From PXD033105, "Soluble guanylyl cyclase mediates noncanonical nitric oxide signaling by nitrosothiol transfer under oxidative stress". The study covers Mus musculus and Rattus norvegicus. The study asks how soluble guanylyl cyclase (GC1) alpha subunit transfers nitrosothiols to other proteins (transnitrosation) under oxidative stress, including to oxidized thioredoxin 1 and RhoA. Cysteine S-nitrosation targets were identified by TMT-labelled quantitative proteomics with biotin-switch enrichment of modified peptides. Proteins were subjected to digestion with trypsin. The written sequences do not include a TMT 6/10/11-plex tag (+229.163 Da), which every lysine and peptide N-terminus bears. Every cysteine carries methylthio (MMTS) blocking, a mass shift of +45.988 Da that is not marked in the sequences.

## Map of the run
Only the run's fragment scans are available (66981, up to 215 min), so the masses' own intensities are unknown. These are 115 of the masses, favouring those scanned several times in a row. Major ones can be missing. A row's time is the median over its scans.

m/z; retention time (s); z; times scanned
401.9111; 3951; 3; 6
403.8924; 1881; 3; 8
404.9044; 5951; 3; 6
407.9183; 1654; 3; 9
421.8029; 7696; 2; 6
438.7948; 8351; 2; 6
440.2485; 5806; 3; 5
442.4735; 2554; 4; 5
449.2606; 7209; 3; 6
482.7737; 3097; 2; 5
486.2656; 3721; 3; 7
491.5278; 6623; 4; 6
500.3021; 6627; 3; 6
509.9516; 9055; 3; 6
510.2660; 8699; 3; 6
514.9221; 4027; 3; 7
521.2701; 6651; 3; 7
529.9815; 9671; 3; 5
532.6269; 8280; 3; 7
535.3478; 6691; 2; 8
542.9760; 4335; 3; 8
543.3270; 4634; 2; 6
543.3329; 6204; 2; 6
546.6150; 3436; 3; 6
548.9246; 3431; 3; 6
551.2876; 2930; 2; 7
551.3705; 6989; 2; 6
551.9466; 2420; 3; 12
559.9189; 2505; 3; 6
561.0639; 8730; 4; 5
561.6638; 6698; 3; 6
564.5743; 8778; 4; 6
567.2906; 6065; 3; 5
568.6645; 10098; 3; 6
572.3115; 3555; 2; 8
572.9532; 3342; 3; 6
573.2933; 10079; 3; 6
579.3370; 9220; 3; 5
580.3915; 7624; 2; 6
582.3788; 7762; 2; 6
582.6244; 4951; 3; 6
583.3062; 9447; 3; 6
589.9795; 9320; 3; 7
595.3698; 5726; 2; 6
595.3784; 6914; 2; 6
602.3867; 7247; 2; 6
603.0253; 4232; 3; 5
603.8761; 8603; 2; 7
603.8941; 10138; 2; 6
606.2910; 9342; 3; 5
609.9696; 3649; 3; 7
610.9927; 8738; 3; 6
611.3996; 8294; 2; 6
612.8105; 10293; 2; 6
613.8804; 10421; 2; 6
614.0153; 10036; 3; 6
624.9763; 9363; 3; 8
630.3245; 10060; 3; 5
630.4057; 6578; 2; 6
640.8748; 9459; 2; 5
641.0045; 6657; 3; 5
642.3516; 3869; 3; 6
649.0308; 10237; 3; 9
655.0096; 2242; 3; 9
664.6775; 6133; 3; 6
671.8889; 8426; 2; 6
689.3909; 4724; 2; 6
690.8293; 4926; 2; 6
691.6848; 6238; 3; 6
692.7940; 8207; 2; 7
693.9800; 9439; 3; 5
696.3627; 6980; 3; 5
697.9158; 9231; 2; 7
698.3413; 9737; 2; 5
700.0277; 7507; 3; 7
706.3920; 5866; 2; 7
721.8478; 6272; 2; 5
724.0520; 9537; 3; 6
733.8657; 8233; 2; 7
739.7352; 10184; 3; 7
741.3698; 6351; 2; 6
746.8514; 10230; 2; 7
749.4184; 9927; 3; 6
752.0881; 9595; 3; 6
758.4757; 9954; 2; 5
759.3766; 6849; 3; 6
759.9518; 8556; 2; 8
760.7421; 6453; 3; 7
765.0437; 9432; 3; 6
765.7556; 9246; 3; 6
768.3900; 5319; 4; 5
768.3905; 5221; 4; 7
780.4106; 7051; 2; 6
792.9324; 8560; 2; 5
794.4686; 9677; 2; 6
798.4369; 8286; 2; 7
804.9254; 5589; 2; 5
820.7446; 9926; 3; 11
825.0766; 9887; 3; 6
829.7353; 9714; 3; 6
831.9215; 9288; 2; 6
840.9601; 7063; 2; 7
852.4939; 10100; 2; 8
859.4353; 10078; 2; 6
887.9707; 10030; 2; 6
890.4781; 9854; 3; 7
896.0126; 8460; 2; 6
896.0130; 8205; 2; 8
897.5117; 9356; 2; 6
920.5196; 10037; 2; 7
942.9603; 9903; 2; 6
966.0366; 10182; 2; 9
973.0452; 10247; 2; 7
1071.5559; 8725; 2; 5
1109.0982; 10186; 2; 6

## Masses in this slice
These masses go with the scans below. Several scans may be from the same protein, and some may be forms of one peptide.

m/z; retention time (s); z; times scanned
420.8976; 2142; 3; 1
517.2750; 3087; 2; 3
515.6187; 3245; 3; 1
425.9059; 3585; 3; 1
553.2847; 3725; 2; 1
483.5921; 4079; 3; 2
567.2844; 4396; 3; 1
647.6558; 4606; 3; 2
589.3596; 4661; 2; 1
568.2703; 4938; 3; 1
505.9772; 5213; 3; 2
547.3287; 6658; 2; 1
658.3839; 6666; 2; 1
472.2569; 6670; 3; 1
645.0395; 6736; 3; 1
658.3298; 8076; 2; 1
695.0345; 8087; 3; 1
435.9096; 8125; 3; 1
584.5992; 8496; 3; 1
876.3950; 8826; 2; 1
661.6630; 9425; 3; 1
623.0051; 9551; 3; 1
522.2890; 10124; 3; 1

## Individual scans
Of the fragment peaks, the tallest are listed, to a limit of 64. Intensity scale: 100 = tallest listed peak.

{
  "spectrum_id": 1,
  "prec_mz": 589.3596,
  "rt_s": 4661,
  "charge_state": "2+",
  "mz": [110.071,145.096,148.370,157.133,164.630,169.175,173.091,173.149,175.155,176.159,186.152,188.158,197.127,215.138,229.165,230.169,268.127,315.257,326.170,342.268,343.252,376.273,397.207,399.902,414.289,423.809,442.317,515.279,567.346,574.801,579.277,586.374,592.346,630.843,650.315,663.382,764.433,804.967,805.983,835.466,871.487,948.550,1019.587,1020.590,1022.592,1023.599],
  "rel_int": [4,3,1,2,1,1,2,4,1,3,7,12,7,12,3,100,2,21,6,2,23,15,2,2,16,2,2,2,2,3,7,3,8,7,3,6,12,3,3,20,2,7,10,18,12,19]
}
Assignment: LATASEK (prob. 0.70) or IATASEK (prob. 0.10)
These differ only by I and L, which have the same mass.
Matched peaks for the leading candidate:
m/z 230.169: tag ion
m/z 315.257: a1
m/z 343.252: b1
m/z 376.273: y1
m/z 414.289: b2
m/z 586.374: b4
m/z 592.346: y3
m/z 663.382: y4
m/z 764.433: y5
m/z 835.466: y6

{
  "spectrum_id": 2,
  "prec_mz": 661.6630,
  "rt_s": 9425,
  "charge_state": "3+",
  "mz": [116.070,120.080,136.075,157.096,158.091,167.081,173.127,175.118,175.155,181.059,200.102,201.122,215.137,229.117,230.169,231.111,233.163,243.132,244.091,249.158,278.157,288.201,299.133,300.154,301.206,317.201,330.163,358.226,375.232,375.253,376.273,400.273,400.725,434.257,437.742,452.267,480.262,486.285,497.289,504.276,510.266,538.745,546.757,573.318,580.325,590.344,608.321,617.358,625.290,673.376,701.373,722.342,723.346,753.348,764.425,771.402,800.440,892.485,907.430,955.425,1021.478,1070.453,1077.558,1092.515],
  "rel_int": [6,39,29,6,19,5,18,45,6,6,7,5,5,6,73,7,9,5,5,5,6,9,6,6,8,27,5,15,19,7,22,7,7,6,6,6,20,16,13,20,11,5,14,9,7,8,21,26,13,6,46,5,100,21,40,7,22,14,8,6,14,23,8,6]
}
Assignment: QQSQVLDAMQDSFTR (prob. 0.99)
Matched peaks:
m/z 120.080: imm(F)
m/z 158.091: y1-NH3
m/z 175.118: y1
m/z 230.169: tag ion
m/z 300.154: int(LDA)
m/z 358.226: b1
m/z 486.285: b2
m/z 510.266: y4
m/z 573.318: b3
m/z 625.290: y5
m/z 673.376: a4
m/z 701.373: b4
m/z 753.348: y6
m/z 800.440: b5
m/z 955.425: y8
m/z 1070.453: y9
Likely co-fragmented peptide: SYQDPSNAQFLESIR, 3+, precursor 662.00. Ions: y2 288.201, y3 375.232, b2 480.262, y4 504.276, b3 608.321, y5 617.358, b4 723.346, y6 764.425, y7 892.485, b6 907.430, b7 1021.478, y9 1077.558, b8 1092.515

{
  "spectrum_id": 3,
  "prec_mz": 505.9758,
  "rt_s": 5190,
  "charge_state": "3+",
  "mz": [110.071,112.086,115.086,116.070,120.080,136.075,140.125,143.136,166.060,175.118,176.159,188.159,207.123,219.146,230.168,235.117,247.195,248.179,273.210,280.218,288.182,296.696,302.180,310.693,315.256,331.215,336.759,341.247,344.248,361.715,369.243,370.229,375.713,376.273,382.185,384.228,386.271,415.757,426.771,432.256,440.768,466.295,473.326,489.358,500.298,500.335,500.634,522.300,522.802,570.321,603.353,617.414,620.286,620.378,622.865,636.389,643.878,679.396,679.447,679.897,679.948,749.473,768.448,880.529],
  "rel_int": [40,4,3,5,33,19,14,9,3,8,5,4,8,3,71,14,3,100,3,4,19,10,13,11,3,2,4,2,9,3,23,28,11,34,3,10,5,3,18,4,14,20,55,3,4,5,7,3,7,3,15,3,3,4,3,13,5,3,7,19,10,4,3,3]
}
Assignment: RPHFLYPK (prob. 0.99)
Matched peaks:
m/z 110.071: imm(H)
m/z 112.086: imm(R-NH3)
m/z 120.080: imm(F)
m/z 136.075: imm(Y)
m/z 207.123: int(PH-CO)
m/z 230.168: tag ion
m/z 235.117: int(PH)
m/z 302.180: b3-NH3^2
m/z 310.693: b3^2
m/z 375.713: b4-NH3^2
m/z 376.273: y1
m/z 382.185: int(PHF)
m/z 384.228: b4^2
m/z 386.271: b1
m/z 432.256: b5-NH3^2
m/z 440.768: b5^2
m/z 466.295: b2-NH3
m/z 473.326: y2
m/z 500.298: precursor-NH3^3
m/z 500.634: precursor-NH3^3 iso1
m/z 522.300: b6^2
m/z 603.353: b3-NH3
m/z 620.378: b3
m/z 636.389: y3
m/z 749.473: y4
m/z 880.529: b5

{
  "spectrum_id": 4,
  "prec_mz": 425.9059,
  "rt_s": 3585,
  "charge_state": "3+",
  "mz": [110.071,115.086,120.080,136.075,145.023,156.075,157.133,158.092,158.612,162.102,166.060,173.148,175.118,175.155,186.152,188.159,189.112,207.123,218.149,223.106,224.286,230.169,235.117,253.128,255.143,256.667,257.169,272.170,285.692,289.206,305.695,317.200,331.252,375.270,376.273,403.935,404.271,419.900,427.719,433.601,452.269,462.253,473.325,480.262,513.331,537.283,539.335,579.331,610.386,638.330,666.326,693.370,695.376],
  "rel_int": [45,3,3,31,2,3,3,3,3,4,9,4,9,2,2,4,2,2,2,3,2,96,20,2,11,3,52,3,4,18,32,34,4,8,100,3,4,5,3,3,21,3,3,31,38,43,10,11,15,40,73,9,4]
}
Assignment: SYGEPHK (prob. 0.99)
Matched peaks:
m/z 110.071: imm(H)
m/z 136.075: imm(Y)
m/z 207.123: int(PH-CO)
m/z 230.169: tag ion
m/z 235.117: int(PH)
m/z 257.169: y2^2
m/z 289.206: a1
m/z 305.695: y3^2
m/z 317.200: b1
m/z 376.273: y1
m/z 419.900: precursor-H2O^3
m/z 452.269: a2
m/z 462.253: b2-H2O
m/z 480.262: b2
m/z 513.331: y2
m/z 537.283: b3
m/z 610.386: y3
m/z 638.330: a4
m/z 666.326: b4

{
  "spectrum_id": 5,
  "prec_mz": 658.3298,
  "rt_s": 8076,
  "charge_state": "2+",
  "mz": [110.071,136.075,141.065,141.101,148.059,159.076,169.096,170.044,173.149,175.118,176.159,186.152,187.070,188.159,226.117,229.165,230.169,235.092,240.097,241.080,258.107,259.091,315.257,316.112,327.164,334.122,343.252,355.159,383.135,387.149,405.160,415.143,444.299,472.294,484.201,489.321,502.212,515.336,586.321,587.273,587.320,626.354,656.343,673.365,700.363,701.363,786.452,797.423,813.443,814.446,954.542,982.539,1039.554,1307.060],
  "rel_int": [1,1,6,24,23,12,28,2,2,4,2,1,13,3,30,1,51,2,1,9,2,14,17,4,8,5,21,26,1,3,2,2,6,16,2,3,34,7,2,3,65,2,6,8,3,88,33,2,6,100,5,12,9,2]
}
Assignment: IEDNLPAGEE (prob. 0.99)
Matched peaks:
m/z 141.101: int(PA-CO)
m/z 148.059: y1
m/z 159.076: int(GE-CO)
m/z 169.096: int(PA)
m/z 187.070: int(GE)
m/z 226.117: int(PAG)
m/z 230.169: tag ion
m/z 240.097: int(AGE-H2O)
m/z 258.107: int(AGE)
m/z 259.091: y2-H2O
m/z 315.257: a1
m/z 316.112: y3-H2O
m/z 334.122: y3
m/z 343.252: b1
m/z 355.159: int(PAGE)
m/z 387.149: y4-H2O
m/z 405.160: y4
m/z 444.299: a2
m/z 472.294: b2
m/z 484.201: y5-H2O
m/z 502.212: y5
m/z 587.320: b3
m/z 673.365: a4
m/z 701.363: b4
m/z 786.452: a5
m/z 797.423: b5-NH3
m/z 814.446: b5
m/z 954.542: a7
m/z 982.539: b7
m/z 1039.554: b8

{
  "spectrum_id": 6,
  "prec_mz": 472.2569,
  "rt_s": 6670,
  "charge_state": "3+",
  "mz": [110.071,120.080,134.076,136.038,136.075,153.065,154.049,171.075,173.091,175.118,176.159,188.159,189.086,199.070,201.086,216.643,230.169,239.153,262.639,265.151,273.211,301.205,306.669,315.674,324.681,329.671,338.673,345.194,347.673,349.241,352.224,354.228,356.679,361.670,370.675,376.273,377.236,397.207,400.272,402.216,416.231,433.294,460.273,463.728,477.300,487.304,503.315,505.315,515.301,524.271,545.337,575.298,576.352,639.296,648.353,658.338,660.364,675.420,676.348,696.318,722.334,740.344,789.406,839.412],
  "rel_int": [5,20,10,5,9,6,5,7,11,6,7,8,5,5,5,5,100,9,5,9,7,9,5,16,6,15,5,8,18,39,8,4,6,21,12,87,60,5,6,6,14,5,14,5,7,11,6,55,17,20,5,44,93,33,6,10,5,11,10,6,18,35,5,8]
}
Assignment: FM[+15.9949]DTVAEK (prob. 0.99)
Matched peaks:
m/z 120.080: imm(F)
m/z 173.091: int(AE-CO)
m/z 201.086: int(AE)
m/z 230.169: tag ion
m/z 349.241: a1
m/z 376.273: y1
m/z 377.236: b1
m/z 460.273: b2-CH4SO
m/z 487.304: y2-H2O
m/z 505.315: y2
m/z 524.271: b2
m/z 575.298: b3-CH4SO
m/z 576.352: y3
m/z 639.296: b3
m/z 675.420: y4
m/z 676.348: b4-CH4SO
m/z 722.334: b4-H2O
m/z 740.344: b4
m/z 839.412: b5

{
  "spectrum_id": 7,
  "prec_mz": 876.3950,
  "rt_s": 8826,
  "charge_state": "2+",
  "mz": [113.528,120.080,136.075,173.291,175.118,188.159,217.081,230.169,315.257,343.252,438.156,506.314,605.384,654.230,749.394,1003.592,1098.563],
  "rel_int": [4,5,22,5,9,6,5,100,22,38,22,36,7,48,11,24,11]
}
Assignment: LYVYNTDTDNCR (prob. 0.99)
Matched peaks:
m/z 136.075: imm(Y)
m/z 175.118: y1
m/z 217.081: int(TD)
m/z 230.169: tag ion
m/z 315.257: a1
m/z 343.252: b1
m/z 438.156: y3
m/z 506.314: b2
m/z 605.384: b3
m/z 654.230: y5
m/z 1098.563: b7

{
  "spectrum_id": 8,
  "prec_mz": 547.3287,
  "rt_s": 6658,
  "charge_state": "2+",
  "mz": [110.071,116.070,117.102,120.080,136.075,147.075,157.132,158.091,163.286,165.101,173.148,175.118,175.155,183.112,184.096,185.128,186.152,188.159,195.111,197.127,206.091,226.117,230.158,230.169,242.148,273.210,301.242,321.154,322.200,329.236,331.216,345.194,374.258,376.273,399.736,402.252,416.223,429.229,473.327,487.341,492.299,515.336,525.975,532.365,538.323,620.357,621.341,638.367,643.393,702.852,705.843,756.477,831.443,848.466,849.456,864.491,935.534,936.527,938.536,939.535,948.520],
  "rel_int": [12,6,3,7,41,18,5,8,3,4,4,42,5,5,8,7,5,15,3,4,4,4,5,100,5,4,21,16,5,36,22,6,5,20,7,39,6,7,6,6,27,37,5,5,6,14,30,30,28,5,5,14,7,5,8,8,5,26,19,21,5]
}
Assignment: TALQLYR (prob. 0.98)
Matched peaks:
m/z 136.075: imm(Y)
m/z 158.091: y1-NH3
m/z 175.118: y1
m/z 230.169: tag ion
m/z 321.154: y2-NH3
m/z 331.216: b1
m/z 374.258: a2
m/z 402.252: b2
m/z 487.341: a3
m/z 515.336: b3
m/z 538.323: precursor-H2O^2
m/z 643.393: b4
m/z 756.477: b5

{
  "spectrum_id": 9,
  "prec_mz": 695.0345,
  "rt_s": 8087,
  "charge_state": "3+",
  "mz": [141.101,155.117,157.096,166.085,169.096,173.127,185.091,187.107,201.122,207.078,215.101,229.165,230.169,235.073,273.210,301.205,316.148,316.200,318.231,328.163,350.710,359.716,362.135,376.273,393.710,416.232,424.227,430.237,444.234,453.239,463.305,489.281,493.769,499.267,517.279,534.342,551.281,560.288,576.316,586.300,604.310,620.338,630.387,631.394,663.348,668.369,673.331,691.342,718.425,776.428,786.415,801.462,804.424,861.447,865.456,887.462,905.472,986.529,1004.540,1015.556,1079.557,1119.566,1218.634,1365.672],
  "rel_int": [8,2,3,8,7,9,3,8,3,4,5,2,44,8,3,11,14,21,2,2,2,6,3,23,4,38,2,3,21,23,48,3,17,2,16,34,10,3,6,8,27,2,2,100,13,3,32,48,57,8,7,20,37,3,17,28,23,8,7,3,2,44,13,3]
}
Assignment: ADTSSLTVDVM[+15.9949]SPASK (prob. 0.99)
Matched peaks:
m/z 141.101: int(PA-CO)
m/z 157.096: int(SP-CO)
m/z 169.096: int(PA)
m/z 173.127: int(SL-CO)
m/z 185.091: int(SP)
m/z 187.107: int(VD-CO)
m/z 201.122: int(SL)
m/z 207.078: int(M[+15.9949]S-CO)
m/z 215.101: int(VD)
m/z 230.169: tag ion
m/z 235.073: int(M[+15.9949]S)
m/z 273.210: a1
m/z 301.205: b1
m/z 316.148: int(TVD)
m/z 316.200: y4^2
m/z 350.710: y5-H2O^2
m/z 359.716: y5^2
m/z 362.135: int(DVM[+15.9949])
m/z 376.273: y1
m/z 416.232: b2
m/z 424.227: y6-H2O^2
m/z 463.305: y2
m/z 489.281: a3
m/z 499.267: b3-H2O
m/z 517.279: b3
m/z 534.342: y3
m/z 576.316: a4
m/z 586.300: b4-H2O
m/z 604.310: b4
m/z 631.394: y4
m/z 663.348: a5
m/z 673.331: b5-H2O
m/z 691.342: b5
m/z 718.425: y5
m/z 776.428: a6
m/z 786.415: b6-H2O
m/z 801.462: y6-CH4SO
m/z 804.424: b6
m/z 865.456: y6
m/z 887.462: b7-H2O
m/z 905.472: b7
m/z 986.529: b8-H2O
m/z 1004.540: b8
m/z 1015.556: y8-CH4SO
m/z 1079.557: y8
m/z 1119.566: b9
m/z 1218.634: b10
m/z 1365.672: b11

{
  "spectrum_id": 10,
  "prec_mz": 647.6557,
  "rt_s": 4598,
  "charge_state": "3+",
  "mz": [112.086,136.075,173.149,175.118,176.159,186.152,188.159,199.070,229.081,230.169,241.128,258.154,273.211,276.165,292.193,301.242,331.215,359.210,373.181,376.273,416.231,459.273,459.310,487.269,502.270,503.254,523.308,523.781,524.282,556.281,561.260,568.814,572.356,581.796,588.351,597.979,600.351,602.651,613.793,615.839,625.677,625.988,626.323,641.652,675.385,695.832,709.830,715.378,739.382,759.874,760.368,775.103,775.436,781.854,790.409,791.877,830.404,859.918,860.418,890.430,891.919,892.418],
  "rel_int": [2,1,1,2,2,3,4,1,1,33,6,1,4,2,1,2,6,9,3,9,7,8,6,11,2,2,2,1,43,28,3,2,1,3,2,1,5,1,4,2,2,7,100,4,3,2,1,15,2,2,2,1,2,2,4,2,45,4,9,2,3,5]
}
Assignment: EGALDDTRDSEM[+15.9949]K (prob. 0.99)
Matched peaks:
m/z 112.086: imm(R-NH3)
m/z 230.169: tag ion
m/z 331.215: a1
m/z 359.210: b1
m/z 373.181: int(DTR)
m/z 376.273: y1
m/z 416.231: b2
m/z 459.273: a3
m/z 459.310: y2-CH4SO
m/z 487.269: b3
m/z 523.308: y2
m/z 524.282: y7-CH4SO^2
m/z 556.281: y7^2
m/z 572.356: a4
m/z 581.796: y8-CH4SO^2
m/z 588.351: y3-CH4SO
m/z 600.351: b4
m/z 613.793: y8^2
m/z 626.323: precursor-CH4SO^3
m/z 641.652: precursor-H2O^3
m/z 675.385: y4-CH4SO
m/z 709.830: b11^2
m/z 715.378: b5
m/z 739.382: y4
m/z 759.874: y12-CH4SO^2
m/z 790.409: y5-CH4SO
m/z 791.877: y12^2
m/z 830.404: b6

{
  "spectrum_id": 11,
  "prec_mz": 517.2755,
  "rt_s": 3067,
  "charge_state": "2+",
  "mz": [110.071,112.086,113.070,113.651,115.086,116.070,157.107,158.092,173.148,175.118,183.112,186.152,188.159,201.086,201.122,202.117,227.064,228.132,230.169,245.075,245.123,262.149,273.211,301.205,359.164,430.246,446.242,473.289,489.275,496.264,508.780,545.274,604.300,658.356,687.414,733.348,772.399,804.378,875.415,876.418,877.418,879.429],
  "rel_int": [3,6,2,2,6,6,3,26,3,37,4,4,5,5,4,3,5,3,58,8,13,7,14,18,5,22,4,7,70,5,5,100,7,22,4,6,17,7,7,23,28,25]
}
Assignment: AEDLNSR (prob. 0.95) or AEDINSR (prob. 0.05)
These differ only by I and L, which have the same mass.
Matched peaks for the leading candidate:
m/z 112.086: imm(R-NH3)
m/z 157.107: y1-H2O
m/z 158.092: y1-NH3
m/z 175.118: y1
m/z 227.064: int(ED-H2O)
m/z 228.132: int(LN)
m/z 230.169: tag ion
m/z 245.075: int(ED)
m/z 245.123: y2-NH3
m/z 262.149: y2
m/z 273.211: a1
m/z 301.205: b1
m/z 359.164: y3-NH3
m/z 430.246: b2
m/z 489.275: y4
m/z 545.274: b3
m/z 604.300: y5
m/z 658.356: b4
m/z 733.348: y6
m/z 772.399: b5

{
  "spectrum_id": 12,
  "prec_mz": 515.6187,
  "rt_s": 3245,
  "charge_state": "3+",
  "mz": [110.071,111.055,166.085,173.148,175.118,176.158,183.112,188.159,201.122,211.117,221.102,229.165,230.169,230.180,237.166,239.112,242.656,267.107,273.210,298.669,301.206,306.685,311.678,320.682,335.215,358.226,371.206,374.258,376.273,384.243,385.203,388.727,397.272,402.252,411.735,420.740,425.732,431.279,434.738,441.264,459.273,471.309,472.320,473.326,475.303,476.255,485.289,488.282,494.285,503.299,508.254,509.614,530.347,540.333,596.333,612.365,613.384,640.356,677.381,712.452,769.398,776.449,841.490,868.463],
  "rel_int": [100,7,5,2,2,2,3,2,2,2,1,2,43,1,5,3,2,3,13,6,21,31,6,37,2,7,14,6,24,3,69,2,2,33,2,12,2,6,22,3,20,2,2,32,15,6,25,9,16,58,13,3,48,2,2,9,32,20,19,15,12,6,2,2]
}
Assignment: ATTHEVM[+15.9949]GPK (prob. 0.99)
Matched peaks:
m/z 110.071: imm(H)
m/z 211.117: int(TH-CO)
m/z 221.102: int(TH-H2O)
m/z 230.169: tag ion
m/z 237.166: y2^2
m/z 239.112: int(TH)
m/z 267.107: int(HE)
m/z 273.210: a1
m/z 301.206: b1
m/z 311.678: b4-H2O^2
m/z 320.682: b4^2
m/z 374.258: a2
m/z 376.273: y1
m/z 384.243: b2-H2O
m/z 385.203: b5^2
m/z 388.727: y5^2
m/z 402.252: b2
m/z 425.732: b6-H2O^2
m/z 434.738: b6^2
m/z 473.326: y2
m/z 475.303: a3
m/z 485.289: b3-H2O
m/z 494.285: precursor-CH4SO^3
m/z 503.299: b3
m/z 508.254: b7^2
m/z 509.614: precursor-H2O^3
m/z 530.347: y3
m/z 612.365: a4
m/z 613.384: y4-CH4SO
m/z 640.356: b4
m/z 677.381: y4
m/z 712.452: y5-CH4SO
m/z 769.398: b5
m/z 776.449: y5
m/z 841.490: y6-CH4SO
m/z 868.463: b6

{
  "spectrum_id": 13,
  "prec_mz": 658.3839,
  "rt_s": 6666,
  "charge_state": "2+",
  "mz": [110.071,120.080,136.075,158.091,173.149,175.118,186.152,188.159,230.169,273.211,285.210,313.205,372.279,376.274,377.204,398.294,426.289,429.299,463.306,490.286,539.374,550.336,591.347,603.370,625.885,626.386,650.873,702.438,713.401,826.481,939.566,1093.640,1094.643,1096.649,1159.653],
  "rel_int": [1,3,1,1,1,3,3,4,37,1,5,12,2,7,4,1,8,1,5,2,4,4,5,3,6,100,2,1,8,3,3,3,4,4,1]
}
Assignment: M[+15.9949]LIYSSK (prob. 0.95) or M[+15.9949]LLYSSK (prob. 0.05)
These differ only by I and L, which have the same mass.
Matched peaks for the leading candidate:
m/z 136.075: imm(Y)
m/z 230.169: tag ion
m/z 376.274: y1
m/z 377.204: b1
m/z 426.289: b2-CH4SO
m/z 463.306: y2
m/z 490.286: b2
m/z 539.374: b3-CH4SO
m/z 550.336: y3
m/z 603.370: b3
m/z 626.386: precursor-CH4SO^2
m/z 702.438: b4-CH4SO
m/z 713.401: y4
m/z 826.481: y5
m/z 939.566: y6

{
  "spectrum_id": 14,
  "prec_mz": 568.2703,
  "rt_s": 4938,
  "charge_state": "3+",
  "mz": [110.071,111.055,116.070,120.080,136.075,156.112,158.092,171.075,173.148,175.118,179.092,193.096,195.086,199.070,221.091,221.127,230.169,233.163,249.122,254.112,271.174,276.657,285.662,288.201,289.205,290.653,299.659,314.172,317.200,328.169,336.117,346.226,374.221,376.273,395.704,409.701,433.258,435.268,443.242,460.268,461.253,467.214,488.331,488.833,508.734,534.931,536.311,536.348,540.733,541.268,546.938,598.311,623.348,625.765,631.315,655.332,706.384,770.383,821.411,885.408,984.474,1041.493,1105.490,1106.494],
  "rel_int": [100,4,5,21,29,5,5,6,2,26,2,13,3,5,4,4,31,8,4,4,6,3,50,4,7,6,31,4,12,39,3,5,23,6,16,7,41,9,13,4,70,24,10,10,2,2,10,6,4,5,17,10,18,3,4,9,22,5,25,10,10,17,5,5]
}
Assignment: SGSHGYDM[+15.9949]STFIR (prob. 0.99)
Matched peaks:
m/z 110.071: imm(H)
m/z 120.080: imm(F)
m/z 136.075: imm(Y)
m/z 158.092: y1-NH3
m/z 175.118: y1
m/z 193.096: int(GY-CO)
m/z 195.086: int(HG)
m/z 221.091: int(GY)
m/z 221.127: int(TF-CO)
m/z 230.169: tag ion
m/z 249.122: int(TF)
m/z 271.174: y2-NH3
m/z 288.201: y2
m/z 289.205: a1
m/z 290.653: b4-H2O^2
m/z 299.659: b4^2
m/z 317.200: b1
m/z 328.169: b5^2
m/z 336.117: int(GYD)
m/z 346.226: a2
m/z 374.221: b2
m/z 409.701: b6^2
m/z 433.258: a3
m/z 435.268: y3
m/z 443.242: b3-H2O
m/z 461.253: b3
m/z 467.214: b7^2
m/z 536.311: y4
m/z 540.733: b8^2
m/z 546.938: precursor-CH4SO^3
m/z 598.311: b4
m/z 623.348: y5
m/z 625.765: b10-H2O^2
m/z 655.332: b5
m/z 706.384: y6-CH4SO
m/z 770.383: y6
m/z 821.411: y7-CH4SO
m/z 885.408: y7
m/z 984.474: y8-CH4SO
m/z 1041.493: y9-CH4SO
m/z 1105.490: y9
m/z 1106.494: y9 iso1

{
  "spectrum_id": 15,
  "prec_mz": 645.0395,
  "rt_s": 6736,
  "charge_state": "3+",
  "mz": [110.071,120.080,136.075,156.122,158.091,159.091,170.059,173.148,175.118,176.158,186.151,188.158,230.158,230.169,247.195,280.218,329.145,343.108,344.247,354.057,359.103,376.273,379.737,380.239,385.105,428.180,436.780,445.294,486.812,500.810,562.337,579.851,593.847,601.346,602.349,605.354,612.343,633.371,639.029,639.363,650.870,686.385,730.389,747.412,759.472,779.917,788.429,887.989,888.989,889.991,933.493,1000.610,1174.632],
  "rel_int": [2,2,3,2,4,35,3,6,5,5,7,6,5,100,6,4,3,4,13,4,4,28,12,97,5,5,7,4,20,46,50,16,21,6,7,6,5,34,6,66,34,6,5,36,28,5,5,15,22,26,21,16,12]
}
Assignment: KGDLQWNAGEK (prob. 0.99)
Matched peaks:
m/z 159.091: imm(W)
m/z 230.169: tag ion
m/z 376.273: y1
m/z 380.239: b3^2
m/z 436.780: b4^2
m/z 500.810: b5^2
m/z 562.337: y3
m/z 593.847: b6^2
m/z 633.371: y4
m/z 639.029: precursor-H2O^3
m/z 639.363: precursor-NH3^3
m/z 650.870: b7^2
m/z 686.385: b8^2
m/z 730.389: y5-NH3
m/z 747.412: y5
m/z 759.472: b3
m/z 933.493: y6
m/z 1000.610: b5
m/z 1174.632: y8

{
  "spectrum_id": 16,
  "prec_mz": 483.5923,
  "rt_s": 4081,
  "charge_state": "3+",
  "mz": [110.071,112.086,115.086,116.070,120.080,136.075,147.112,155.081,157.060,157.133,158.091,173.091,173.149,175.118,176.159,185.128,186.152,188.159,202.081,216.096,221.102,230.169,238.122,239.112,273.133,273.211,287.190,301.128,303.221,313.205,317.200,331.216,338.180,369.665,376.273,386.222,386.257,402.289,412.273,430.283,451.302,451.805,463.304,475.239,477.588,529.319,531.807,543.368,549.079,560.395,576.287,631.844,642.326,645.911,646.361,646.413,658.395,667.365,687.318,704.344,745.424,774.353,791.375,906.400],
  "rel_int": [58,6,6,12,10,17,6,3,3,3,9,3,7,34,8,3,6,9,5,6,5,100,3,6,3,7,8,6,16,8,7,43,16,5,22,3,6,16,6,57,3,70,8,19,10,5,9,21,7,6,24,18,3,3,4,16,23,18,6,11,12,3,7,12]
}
Assignment: TVIDSQTHYR (prob. 0.99)
Matched peaks:
m/z 110.071: imm(H)
m/z 112.086: imm(R-NH3)
m/z 136.075: imm(Y)
m/z 158.091: y1-NH3
m/z 175.118: y1
m/z 216.096: int(SQ)
m/z 221.102: int(TH-H2O)
m/z 230.169: tag ion
m/z 238.122: y3^2
m/z 239.112: int(TH)
m/z 273.133: int(HY-CO)
m/z 301.128: int(HY)
m/z 303.221: a1
m/z 331.216: b1
m/z 338.180: y2
m/z 402.289: a2
m/z 412.273: b2-H2O
m/z 430.283: b2
m/z 475.239: y3
m/z 477.588: precursor-H2O^3
m/z 543.368: b3
m/z 576.287: y4
m/z 658.395: b4
m/z 687.318: y5-NH3
m/z 704.344: y5
m/z 745.424: b5
m/z 774.353: y6-NH3
m/z 791.375: y6
m/z 906.400: y7

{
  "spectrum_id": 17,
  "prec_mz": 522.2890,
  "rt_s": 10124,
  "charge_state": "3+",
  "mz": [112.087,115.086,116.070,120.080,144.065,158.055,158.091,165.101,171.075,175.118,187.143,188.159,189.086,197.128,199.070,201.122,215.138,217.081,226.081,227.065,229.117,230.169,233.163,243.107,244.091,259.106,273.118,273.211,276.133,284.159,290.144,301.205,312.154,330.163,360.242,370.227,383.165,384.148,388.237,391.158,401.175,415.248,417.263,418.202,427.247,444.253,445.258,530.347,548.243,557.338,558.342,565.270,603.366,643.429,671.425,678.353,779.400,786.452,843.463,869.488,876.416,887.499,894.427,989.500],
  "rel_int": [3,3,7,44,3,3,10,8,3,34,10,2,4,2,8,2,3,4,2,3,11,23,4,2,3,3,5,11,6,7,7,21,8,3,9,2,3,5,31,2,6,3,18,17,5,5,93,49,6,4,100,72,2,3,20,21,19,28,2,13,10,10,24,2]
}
Assignment: ASGIIDTLFQDR (prob. 0.99)
Matched peaks:
m/z 112.087: imm(R-NH3)
m/z 120.080: imm(F)
m/z 158.091: y1-NH3
m/z 175.118: y1
m/z 187.143: int(TL-CO)
m/z 189.086: int(DT-CO)
m/z 197.128: int(TL-H2O)
m/z 199.070: int(DT-H2O)
m/z 201.122: int(ID-CO)
m/z 215.138: int(TL)
m/z 217.081: int(DT)
m/z 229.117: int(ID)
m/z 230.169: tag ion
m/z 244.091: int(QD)
m/z 273.118: y2-NH3
m/z 273.211: a1
m/z 276.133: int(FQ)
m/z 290.144: y2
m/z 301.205: b1
m/z 312.154: int(IDT-H2O)
m/z 330.163: int(IDT)
m/z 360.242: a2
m/z 370.227: b2-H2O
m/z 388.237: b2
m/z 391.158: int(FQD)
m/z 401.175: y3-NH3
m/z 417.263: a3
m/z 418.202: y3
m/z 427.247: b3-H2O
m/z 445.258: b3
m/z 530.347: a4
m/z 548.243: y4-NH3
m/z 558.342: b4
m/z 565.270: y4
m/z 643.429: a5
m/z 671.425: b5
m/z 678.353: y5
m/z 779.400: y6
m/z 786.452: b6
m/z 869.488: b7-H2O
m/z 876.416: y7-H2O
m/z 887.499: b7
m/z 894.427: y7
m/z 989.500: y8-H2O

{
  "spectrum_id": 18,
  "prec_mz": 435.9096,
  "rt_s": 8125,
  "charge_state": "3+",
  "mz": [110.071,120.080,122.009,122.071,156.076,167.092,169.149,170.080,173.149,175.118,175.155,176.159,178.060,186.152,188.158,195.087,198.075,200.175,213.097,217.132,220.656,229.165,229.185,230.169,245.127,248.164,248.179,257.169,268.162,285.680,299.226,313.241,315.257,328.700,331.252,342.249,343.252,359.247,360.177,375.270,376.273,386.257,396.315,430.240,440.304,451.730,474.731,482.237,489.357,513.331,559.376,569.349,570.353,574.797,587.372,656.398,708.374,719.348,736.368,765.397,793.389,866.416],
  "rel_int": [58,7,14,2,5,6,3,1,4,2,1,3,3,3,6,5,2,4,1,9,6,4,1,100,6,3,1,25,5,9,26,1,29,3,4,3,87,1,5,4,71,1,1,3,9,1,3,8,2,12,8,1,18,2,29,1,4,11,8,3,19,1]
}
Assignment: LPFCGHK (prob. 0.99)
Matched peaks:
m/z 110.071: imm(H)
m/z 120.080: imm(F)
m/z 167.092: int(GH-CO)
m/z 195.087: int(GH)
m/z 217.132: int(PF-CO)
m/z 230.169: tag ion
m/z 245.127: int(PF)
m/z 257.169: y2^2
m/z 285.680: y3^2
m/z 315.257: a1
m/z 343.252: b1
m/z 359.247: y1-NH3
m/z 360.177: y4^2
m/z 376.273: y1
m/z 440.304: b2
m/z 482.237: y6^2
m/z 513.331: y2
m/z 559.376: a3
m/z 570.353: y3
m/z 587.372: b3
m/z 708.374: a4
m/z 719.348: y4
m/z 736.368: b4
m/z 765.397: a5
m/z 793.389: b5
m/z 866.416: y5

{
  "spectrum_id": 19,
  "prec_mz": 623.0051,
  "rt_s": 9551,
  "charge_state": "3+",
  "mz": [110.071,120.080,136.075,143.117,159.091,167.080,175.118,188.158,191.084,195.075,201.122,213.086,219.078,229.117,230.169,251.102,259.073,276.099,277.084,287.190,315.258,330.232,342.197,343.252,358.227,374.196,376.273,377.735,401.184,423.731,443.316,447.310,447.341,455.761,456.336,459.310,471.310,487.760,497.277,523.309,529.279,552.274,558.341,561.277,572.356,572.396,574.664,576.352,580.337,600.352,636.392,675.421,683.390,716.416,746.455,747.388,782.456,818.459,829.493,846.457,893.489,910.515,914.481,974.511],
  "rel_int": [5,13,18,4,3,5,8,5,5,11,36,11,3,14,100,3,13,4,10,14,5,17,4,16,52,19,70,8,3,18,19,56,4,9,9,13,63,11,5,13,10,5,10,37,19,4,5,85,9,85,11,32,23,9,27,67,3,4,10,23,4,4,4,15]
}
Assignment: GALEM[+15.9949]VQM[+15.9949]AVEAK (prob. 0.99)
Matched peaks:
m/z 191.084: int(M[+15.9949]A-CO)
m/z 201.122: int(VE-CO)
m/z 219.078: int(M[+15.9949]A)
m/z 229.117: int(VE)
m/z 230.169: tag ion
m/z 259.073: int(EM[+15.9949]-H2O)
m/z 276.099: int(QM[+15.9949])
m/z 277.084: int(EM[+15.9949])
m/z 287.190: b1
m/z 330.232: a2
m/z 358.227: b2
m/z 376.273: y1
m/z 443.316: a3
m/z 447.310: y2
m/z 471.310: b3
m/z 558.341: y3-H2O
m/z 572.356: a4
m/z 576.352: y3
m/z 600.352: b4
m/z 675.421: y4
m/z 683.390: b5-CH4SO
m/z 746.455: y5
m/z 747.388: b5
m/z 782.456: b6-CH4SO
m/z 818.459: a6
m/z 829.493: y6-CH4SO
m/z 846.457: b6
m/z 893.489: y6
m/z 910.515: b7-CH4SO
m/z 974.511: b7

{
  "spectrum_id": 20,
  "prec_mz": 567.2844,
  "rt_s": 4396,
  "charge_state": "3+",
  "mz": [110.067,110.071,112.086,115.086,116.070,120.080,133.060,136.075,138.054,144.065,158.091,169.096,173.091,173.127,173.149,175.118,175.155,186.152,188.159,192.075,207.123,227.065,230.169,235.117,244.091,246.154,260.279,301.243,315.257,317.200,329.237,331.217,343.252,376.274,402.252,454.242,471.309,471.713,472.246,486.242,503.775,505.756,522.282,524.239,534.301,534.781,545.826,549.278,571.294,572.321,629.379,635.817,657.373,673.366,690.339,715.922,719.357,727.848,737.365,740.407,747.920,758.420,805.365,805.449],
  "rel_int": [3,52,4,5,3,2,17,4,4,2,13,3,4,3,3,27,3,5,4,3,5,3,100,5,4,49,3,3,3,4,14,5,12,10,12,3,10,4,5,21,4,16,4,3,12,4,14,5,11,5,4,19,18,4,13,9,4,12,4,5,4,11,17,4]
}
Assignment: IQGETHDSIEDAR (prob. 0.99)
Matched peaks:
m/z 110.071: imm(H)
m/z 112.086: imm(R-NH3)
m/z 158.091: y1-NH3
m/z 175.118: y1
m/z 230.169: tag ion
m/z 246.154: y2
m/z 315.257: a1
m/z 343.252: b1
m/z 471.309: b2
m/z 471.713: y8^2
m/z 505.756: b7^2
m/z 549.278: b8^2
m/z 629.379: a4
m/z 657.373: b4
m/z 690.339: y6
m/z 727.848: b11^2
m/z 740.407: b5-H2O
m/z 758.420: b5
m/z 805.365: y7

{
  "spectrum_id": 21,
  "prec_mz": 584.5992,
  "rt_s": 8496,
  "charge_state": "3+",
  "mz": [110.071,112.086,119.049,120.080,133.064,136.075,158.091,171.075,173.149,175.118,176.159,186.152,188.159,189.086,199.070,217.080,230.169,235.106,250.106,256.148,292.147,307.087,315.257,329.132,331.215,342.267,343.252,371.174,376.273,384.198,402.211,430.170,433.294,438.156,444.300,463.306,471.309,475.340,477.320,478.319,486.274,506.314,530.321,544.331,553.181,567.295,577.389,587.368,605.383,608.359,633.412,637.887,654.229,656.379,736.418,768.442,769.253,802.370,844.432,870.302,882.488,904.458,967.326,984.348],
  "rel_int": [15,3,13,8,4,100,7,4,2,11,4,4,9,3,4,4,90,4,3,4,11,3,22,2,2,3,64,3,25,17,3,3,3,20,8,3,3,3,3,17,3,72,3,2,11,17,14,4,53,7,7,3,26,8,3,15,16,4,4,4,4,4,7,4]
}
The same neutral mass as scan 7, at another charge, but 5 min earlier. Shared peaks include scan 7's b1, b2, b3, y1, y3 and y5.
Assignment: LYVYNTDTDNCR (prob. 0.99)
Matched peaks:
m/z 112.086: imm(R-NH3)
m/z 136.075: imm(Y)
m/z 158.091: y1-NH3
m/z 175.118: y1
m/z 189.086: int(TD-CO)
m/z 199.070: int(TD-H2O)
m/z 217.080: int(TD)
m/z 230.169: tag ion
m/z 307.087: y2-NH3
m/z 315.257: a1
m/z 343.252: b1
m/z 438.156: y3
m/z 478.319: a2
m/z 506.314: b2
m/z 553.181: y4
m/z 577.389: a3
m/z 587.368: b3-H2O
m/z 605.383: b3
m/z 654.229: y5
m/z 768.442: b4
m/z 769.253: y6
m/z 870.302: y7
m/z 882.488: b5
m/z 967.326: y8-NH3
m/z 984.348: y8

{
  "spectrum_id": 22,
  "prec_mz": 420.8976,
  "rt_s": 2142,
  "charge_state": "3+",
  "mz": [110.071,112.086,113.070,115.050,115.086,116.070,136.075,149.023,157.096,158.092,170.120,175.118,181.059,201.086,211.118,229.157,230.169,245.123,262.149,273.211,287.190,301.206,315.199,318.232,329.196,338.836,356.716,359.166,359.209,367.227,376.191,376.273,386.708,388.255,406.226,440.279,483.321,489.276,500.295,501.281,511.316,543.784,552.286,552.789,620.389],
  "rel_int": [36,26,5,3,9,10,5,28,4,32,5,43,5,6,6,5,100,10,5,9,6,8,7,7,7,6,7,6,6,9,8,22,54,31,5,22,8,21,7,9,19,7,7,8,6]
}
Against scan 11, the neutral mass is about 227.13 Da heavier. Shared peaks include that scan's b1, y1, y2 and y4.
Assignment: ARAEDLNSR (prob. 0.99)
Matched peaks:
m/z 112.086: imm(R-NH3)
m/z 158.092: y1-NH3
m/z 175.118: y1
m/z 229.157: b2^2
m/z 230.169: tag ion
m/z 245.123: y2-NH3
m/z 262.149: y2
m/z 273.211: a1
m/z 301.206: b1
m/z 329.196: b4^2
m/z 359.166: y3-NH3
m/z 376.191: y3
m/z 386.708: b5^2
m/z 440.279: b2-NH3
m/z 489.276: y4
m/z 511.316: b3-NH3
m/z 543.784: b8^2

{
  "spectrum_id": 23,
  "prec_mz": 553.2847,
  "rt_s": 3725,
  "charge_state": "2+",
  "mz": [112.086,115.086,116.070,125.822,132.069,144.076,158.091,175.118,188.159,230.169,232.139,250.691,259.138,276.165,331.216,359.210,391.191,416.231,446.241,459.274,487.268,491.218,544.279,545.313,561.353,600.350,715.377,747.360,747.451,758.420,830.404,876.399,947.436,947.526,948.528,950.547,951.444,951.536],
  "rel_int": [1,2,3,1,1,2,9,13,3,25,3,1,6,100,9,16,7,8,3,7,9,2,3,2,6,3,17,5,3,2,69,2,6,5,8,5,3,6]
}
Against scan 10, this peptide measures about 835.39 Da lighter. Shared peaks include scan 10's b1, b2, b3, b4, b5 and b6.
Assignment: EGALDDTR (prob. 0.99)
Matched peaks:
m/z 112.086: imm(R-NH3)
m/z 158.091: y1-NH3
m/z 175.118: y1
m/z 230.169: tag ion
m/z 259.138: y2-NH3
m/z 276.165: y2
m/z 331.216: a1
m/z 359.210: b1
m/z 391.191: y3
m/z 416.231: b2
m/z 459.274: a3
m/z 487.268: b3
m/z 544.279: precursor-H2O^2
m/z 600.350: b4
m/z 715.377: b5
m/z 747.360: y7
m/z 830.404: b6

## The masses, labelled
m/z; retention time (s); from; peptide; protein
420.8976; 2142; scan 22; ARAEDLNSR; Tmed3
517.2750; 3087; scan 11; AEDLNSR; Tmed3
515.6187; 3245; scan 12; ATTHEVM[+15.9949]GPK; Snap91
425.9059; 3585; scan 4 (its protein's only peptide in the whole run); SYGEPHK; Sec24b (rests on one peptide)
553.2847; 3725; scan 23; EGALDDTR; Clu
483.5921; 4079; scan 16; TVIDSQTHYR; Tmed3
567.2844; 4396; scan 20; IQGETHDSIEDAR; Pan2
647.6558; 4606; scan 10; EGALDDTRDSEM[+15.9949]K; Clu
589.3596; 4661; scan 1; LATASEK (uncertain); Wipi2 (or a close relative), if the peptide is right
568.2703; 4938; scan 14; SGSHGYDM[+15.9949]STFIR; Snap91
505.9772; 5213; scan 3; RPHFLYPK; Clu
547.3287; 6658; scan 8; TALQLYR; Pan2
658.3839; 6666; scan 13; M[+15.9949]LIYSSK; Gorasp2 (or a close relative)
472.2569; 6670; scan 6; FM[+15.9949]DTVAEK; Clu
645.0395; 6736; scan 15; KGDLQWNAGEK; Snap91
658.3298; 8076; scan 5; IEDNLPAGEE; Trappc3
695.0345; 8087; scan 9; ADTSSLTVDVM[+15.9949]SPASK; Gorasp2
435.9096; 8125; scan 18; LPFCGHK; Wipi2
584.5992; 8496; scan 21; LYVYNTDTDNCR; Gorasp2
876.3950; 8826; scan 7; LYVYNTDTDNCR; Gorasp2
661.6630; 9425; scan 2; QQSQVLDAMQDSFTR; Clu
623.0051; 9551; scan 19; GALEM[+15.9949]VQM[+15.9949]AVEAK; Trappc3
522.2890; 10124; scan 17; ASGIIDTLFQDR; Clu

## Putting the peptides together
- Scans 2, 3, 6, 10, 17 and 23: 6 peptides of Clusterin (Clu, P05371, Rattus norvegicus). These scans cover residues 81-93, 167-193, 214-221 and 428-435 of its 447 residues.
- Scans 5 and 19: 2 peptides of Trafficking protein particle complex subunit 3 (Trappc3, Q5U1Z2, Rattus norvegicus). These scans cover residues 137-149 and 171-180 of its 180 residues.
- Scans 7, 9, 13 and 21: 3 peptides of Golgi reassembly-stacking protein 2 (Gorasp2, Q9R064, Rattus norvegicus). These scans cover residues 69-75, 163-174 and 407-422 of its 454 residues. 1 of the peptides could also come from a close relative.
- Scans 8 and 20: 2 peptides of PAN2-PAN3 deadenylation complex catalytic subunit Pan2 (Pan2, Q6IE70, Rattus norvegicus). These scans cover residues 1129-1148 of its 1205 residues.
- Scans 11, 16 and 22: 3 peptides of Transmembrane emp24 domain-containing protein 3 (Tmed3, Q6AY25, Rattus norvegicus). These scans cover residues 157-166 and 174-182 of its 221 residues.
- Scans 12, 14 and 15: 3 peptides of Clathrin coat assembly protein AP180 (Snap91, Q05140, Rattus norvegicus). These scans cover residues 29-38, 113-125 and 789-799 of its 915 residues.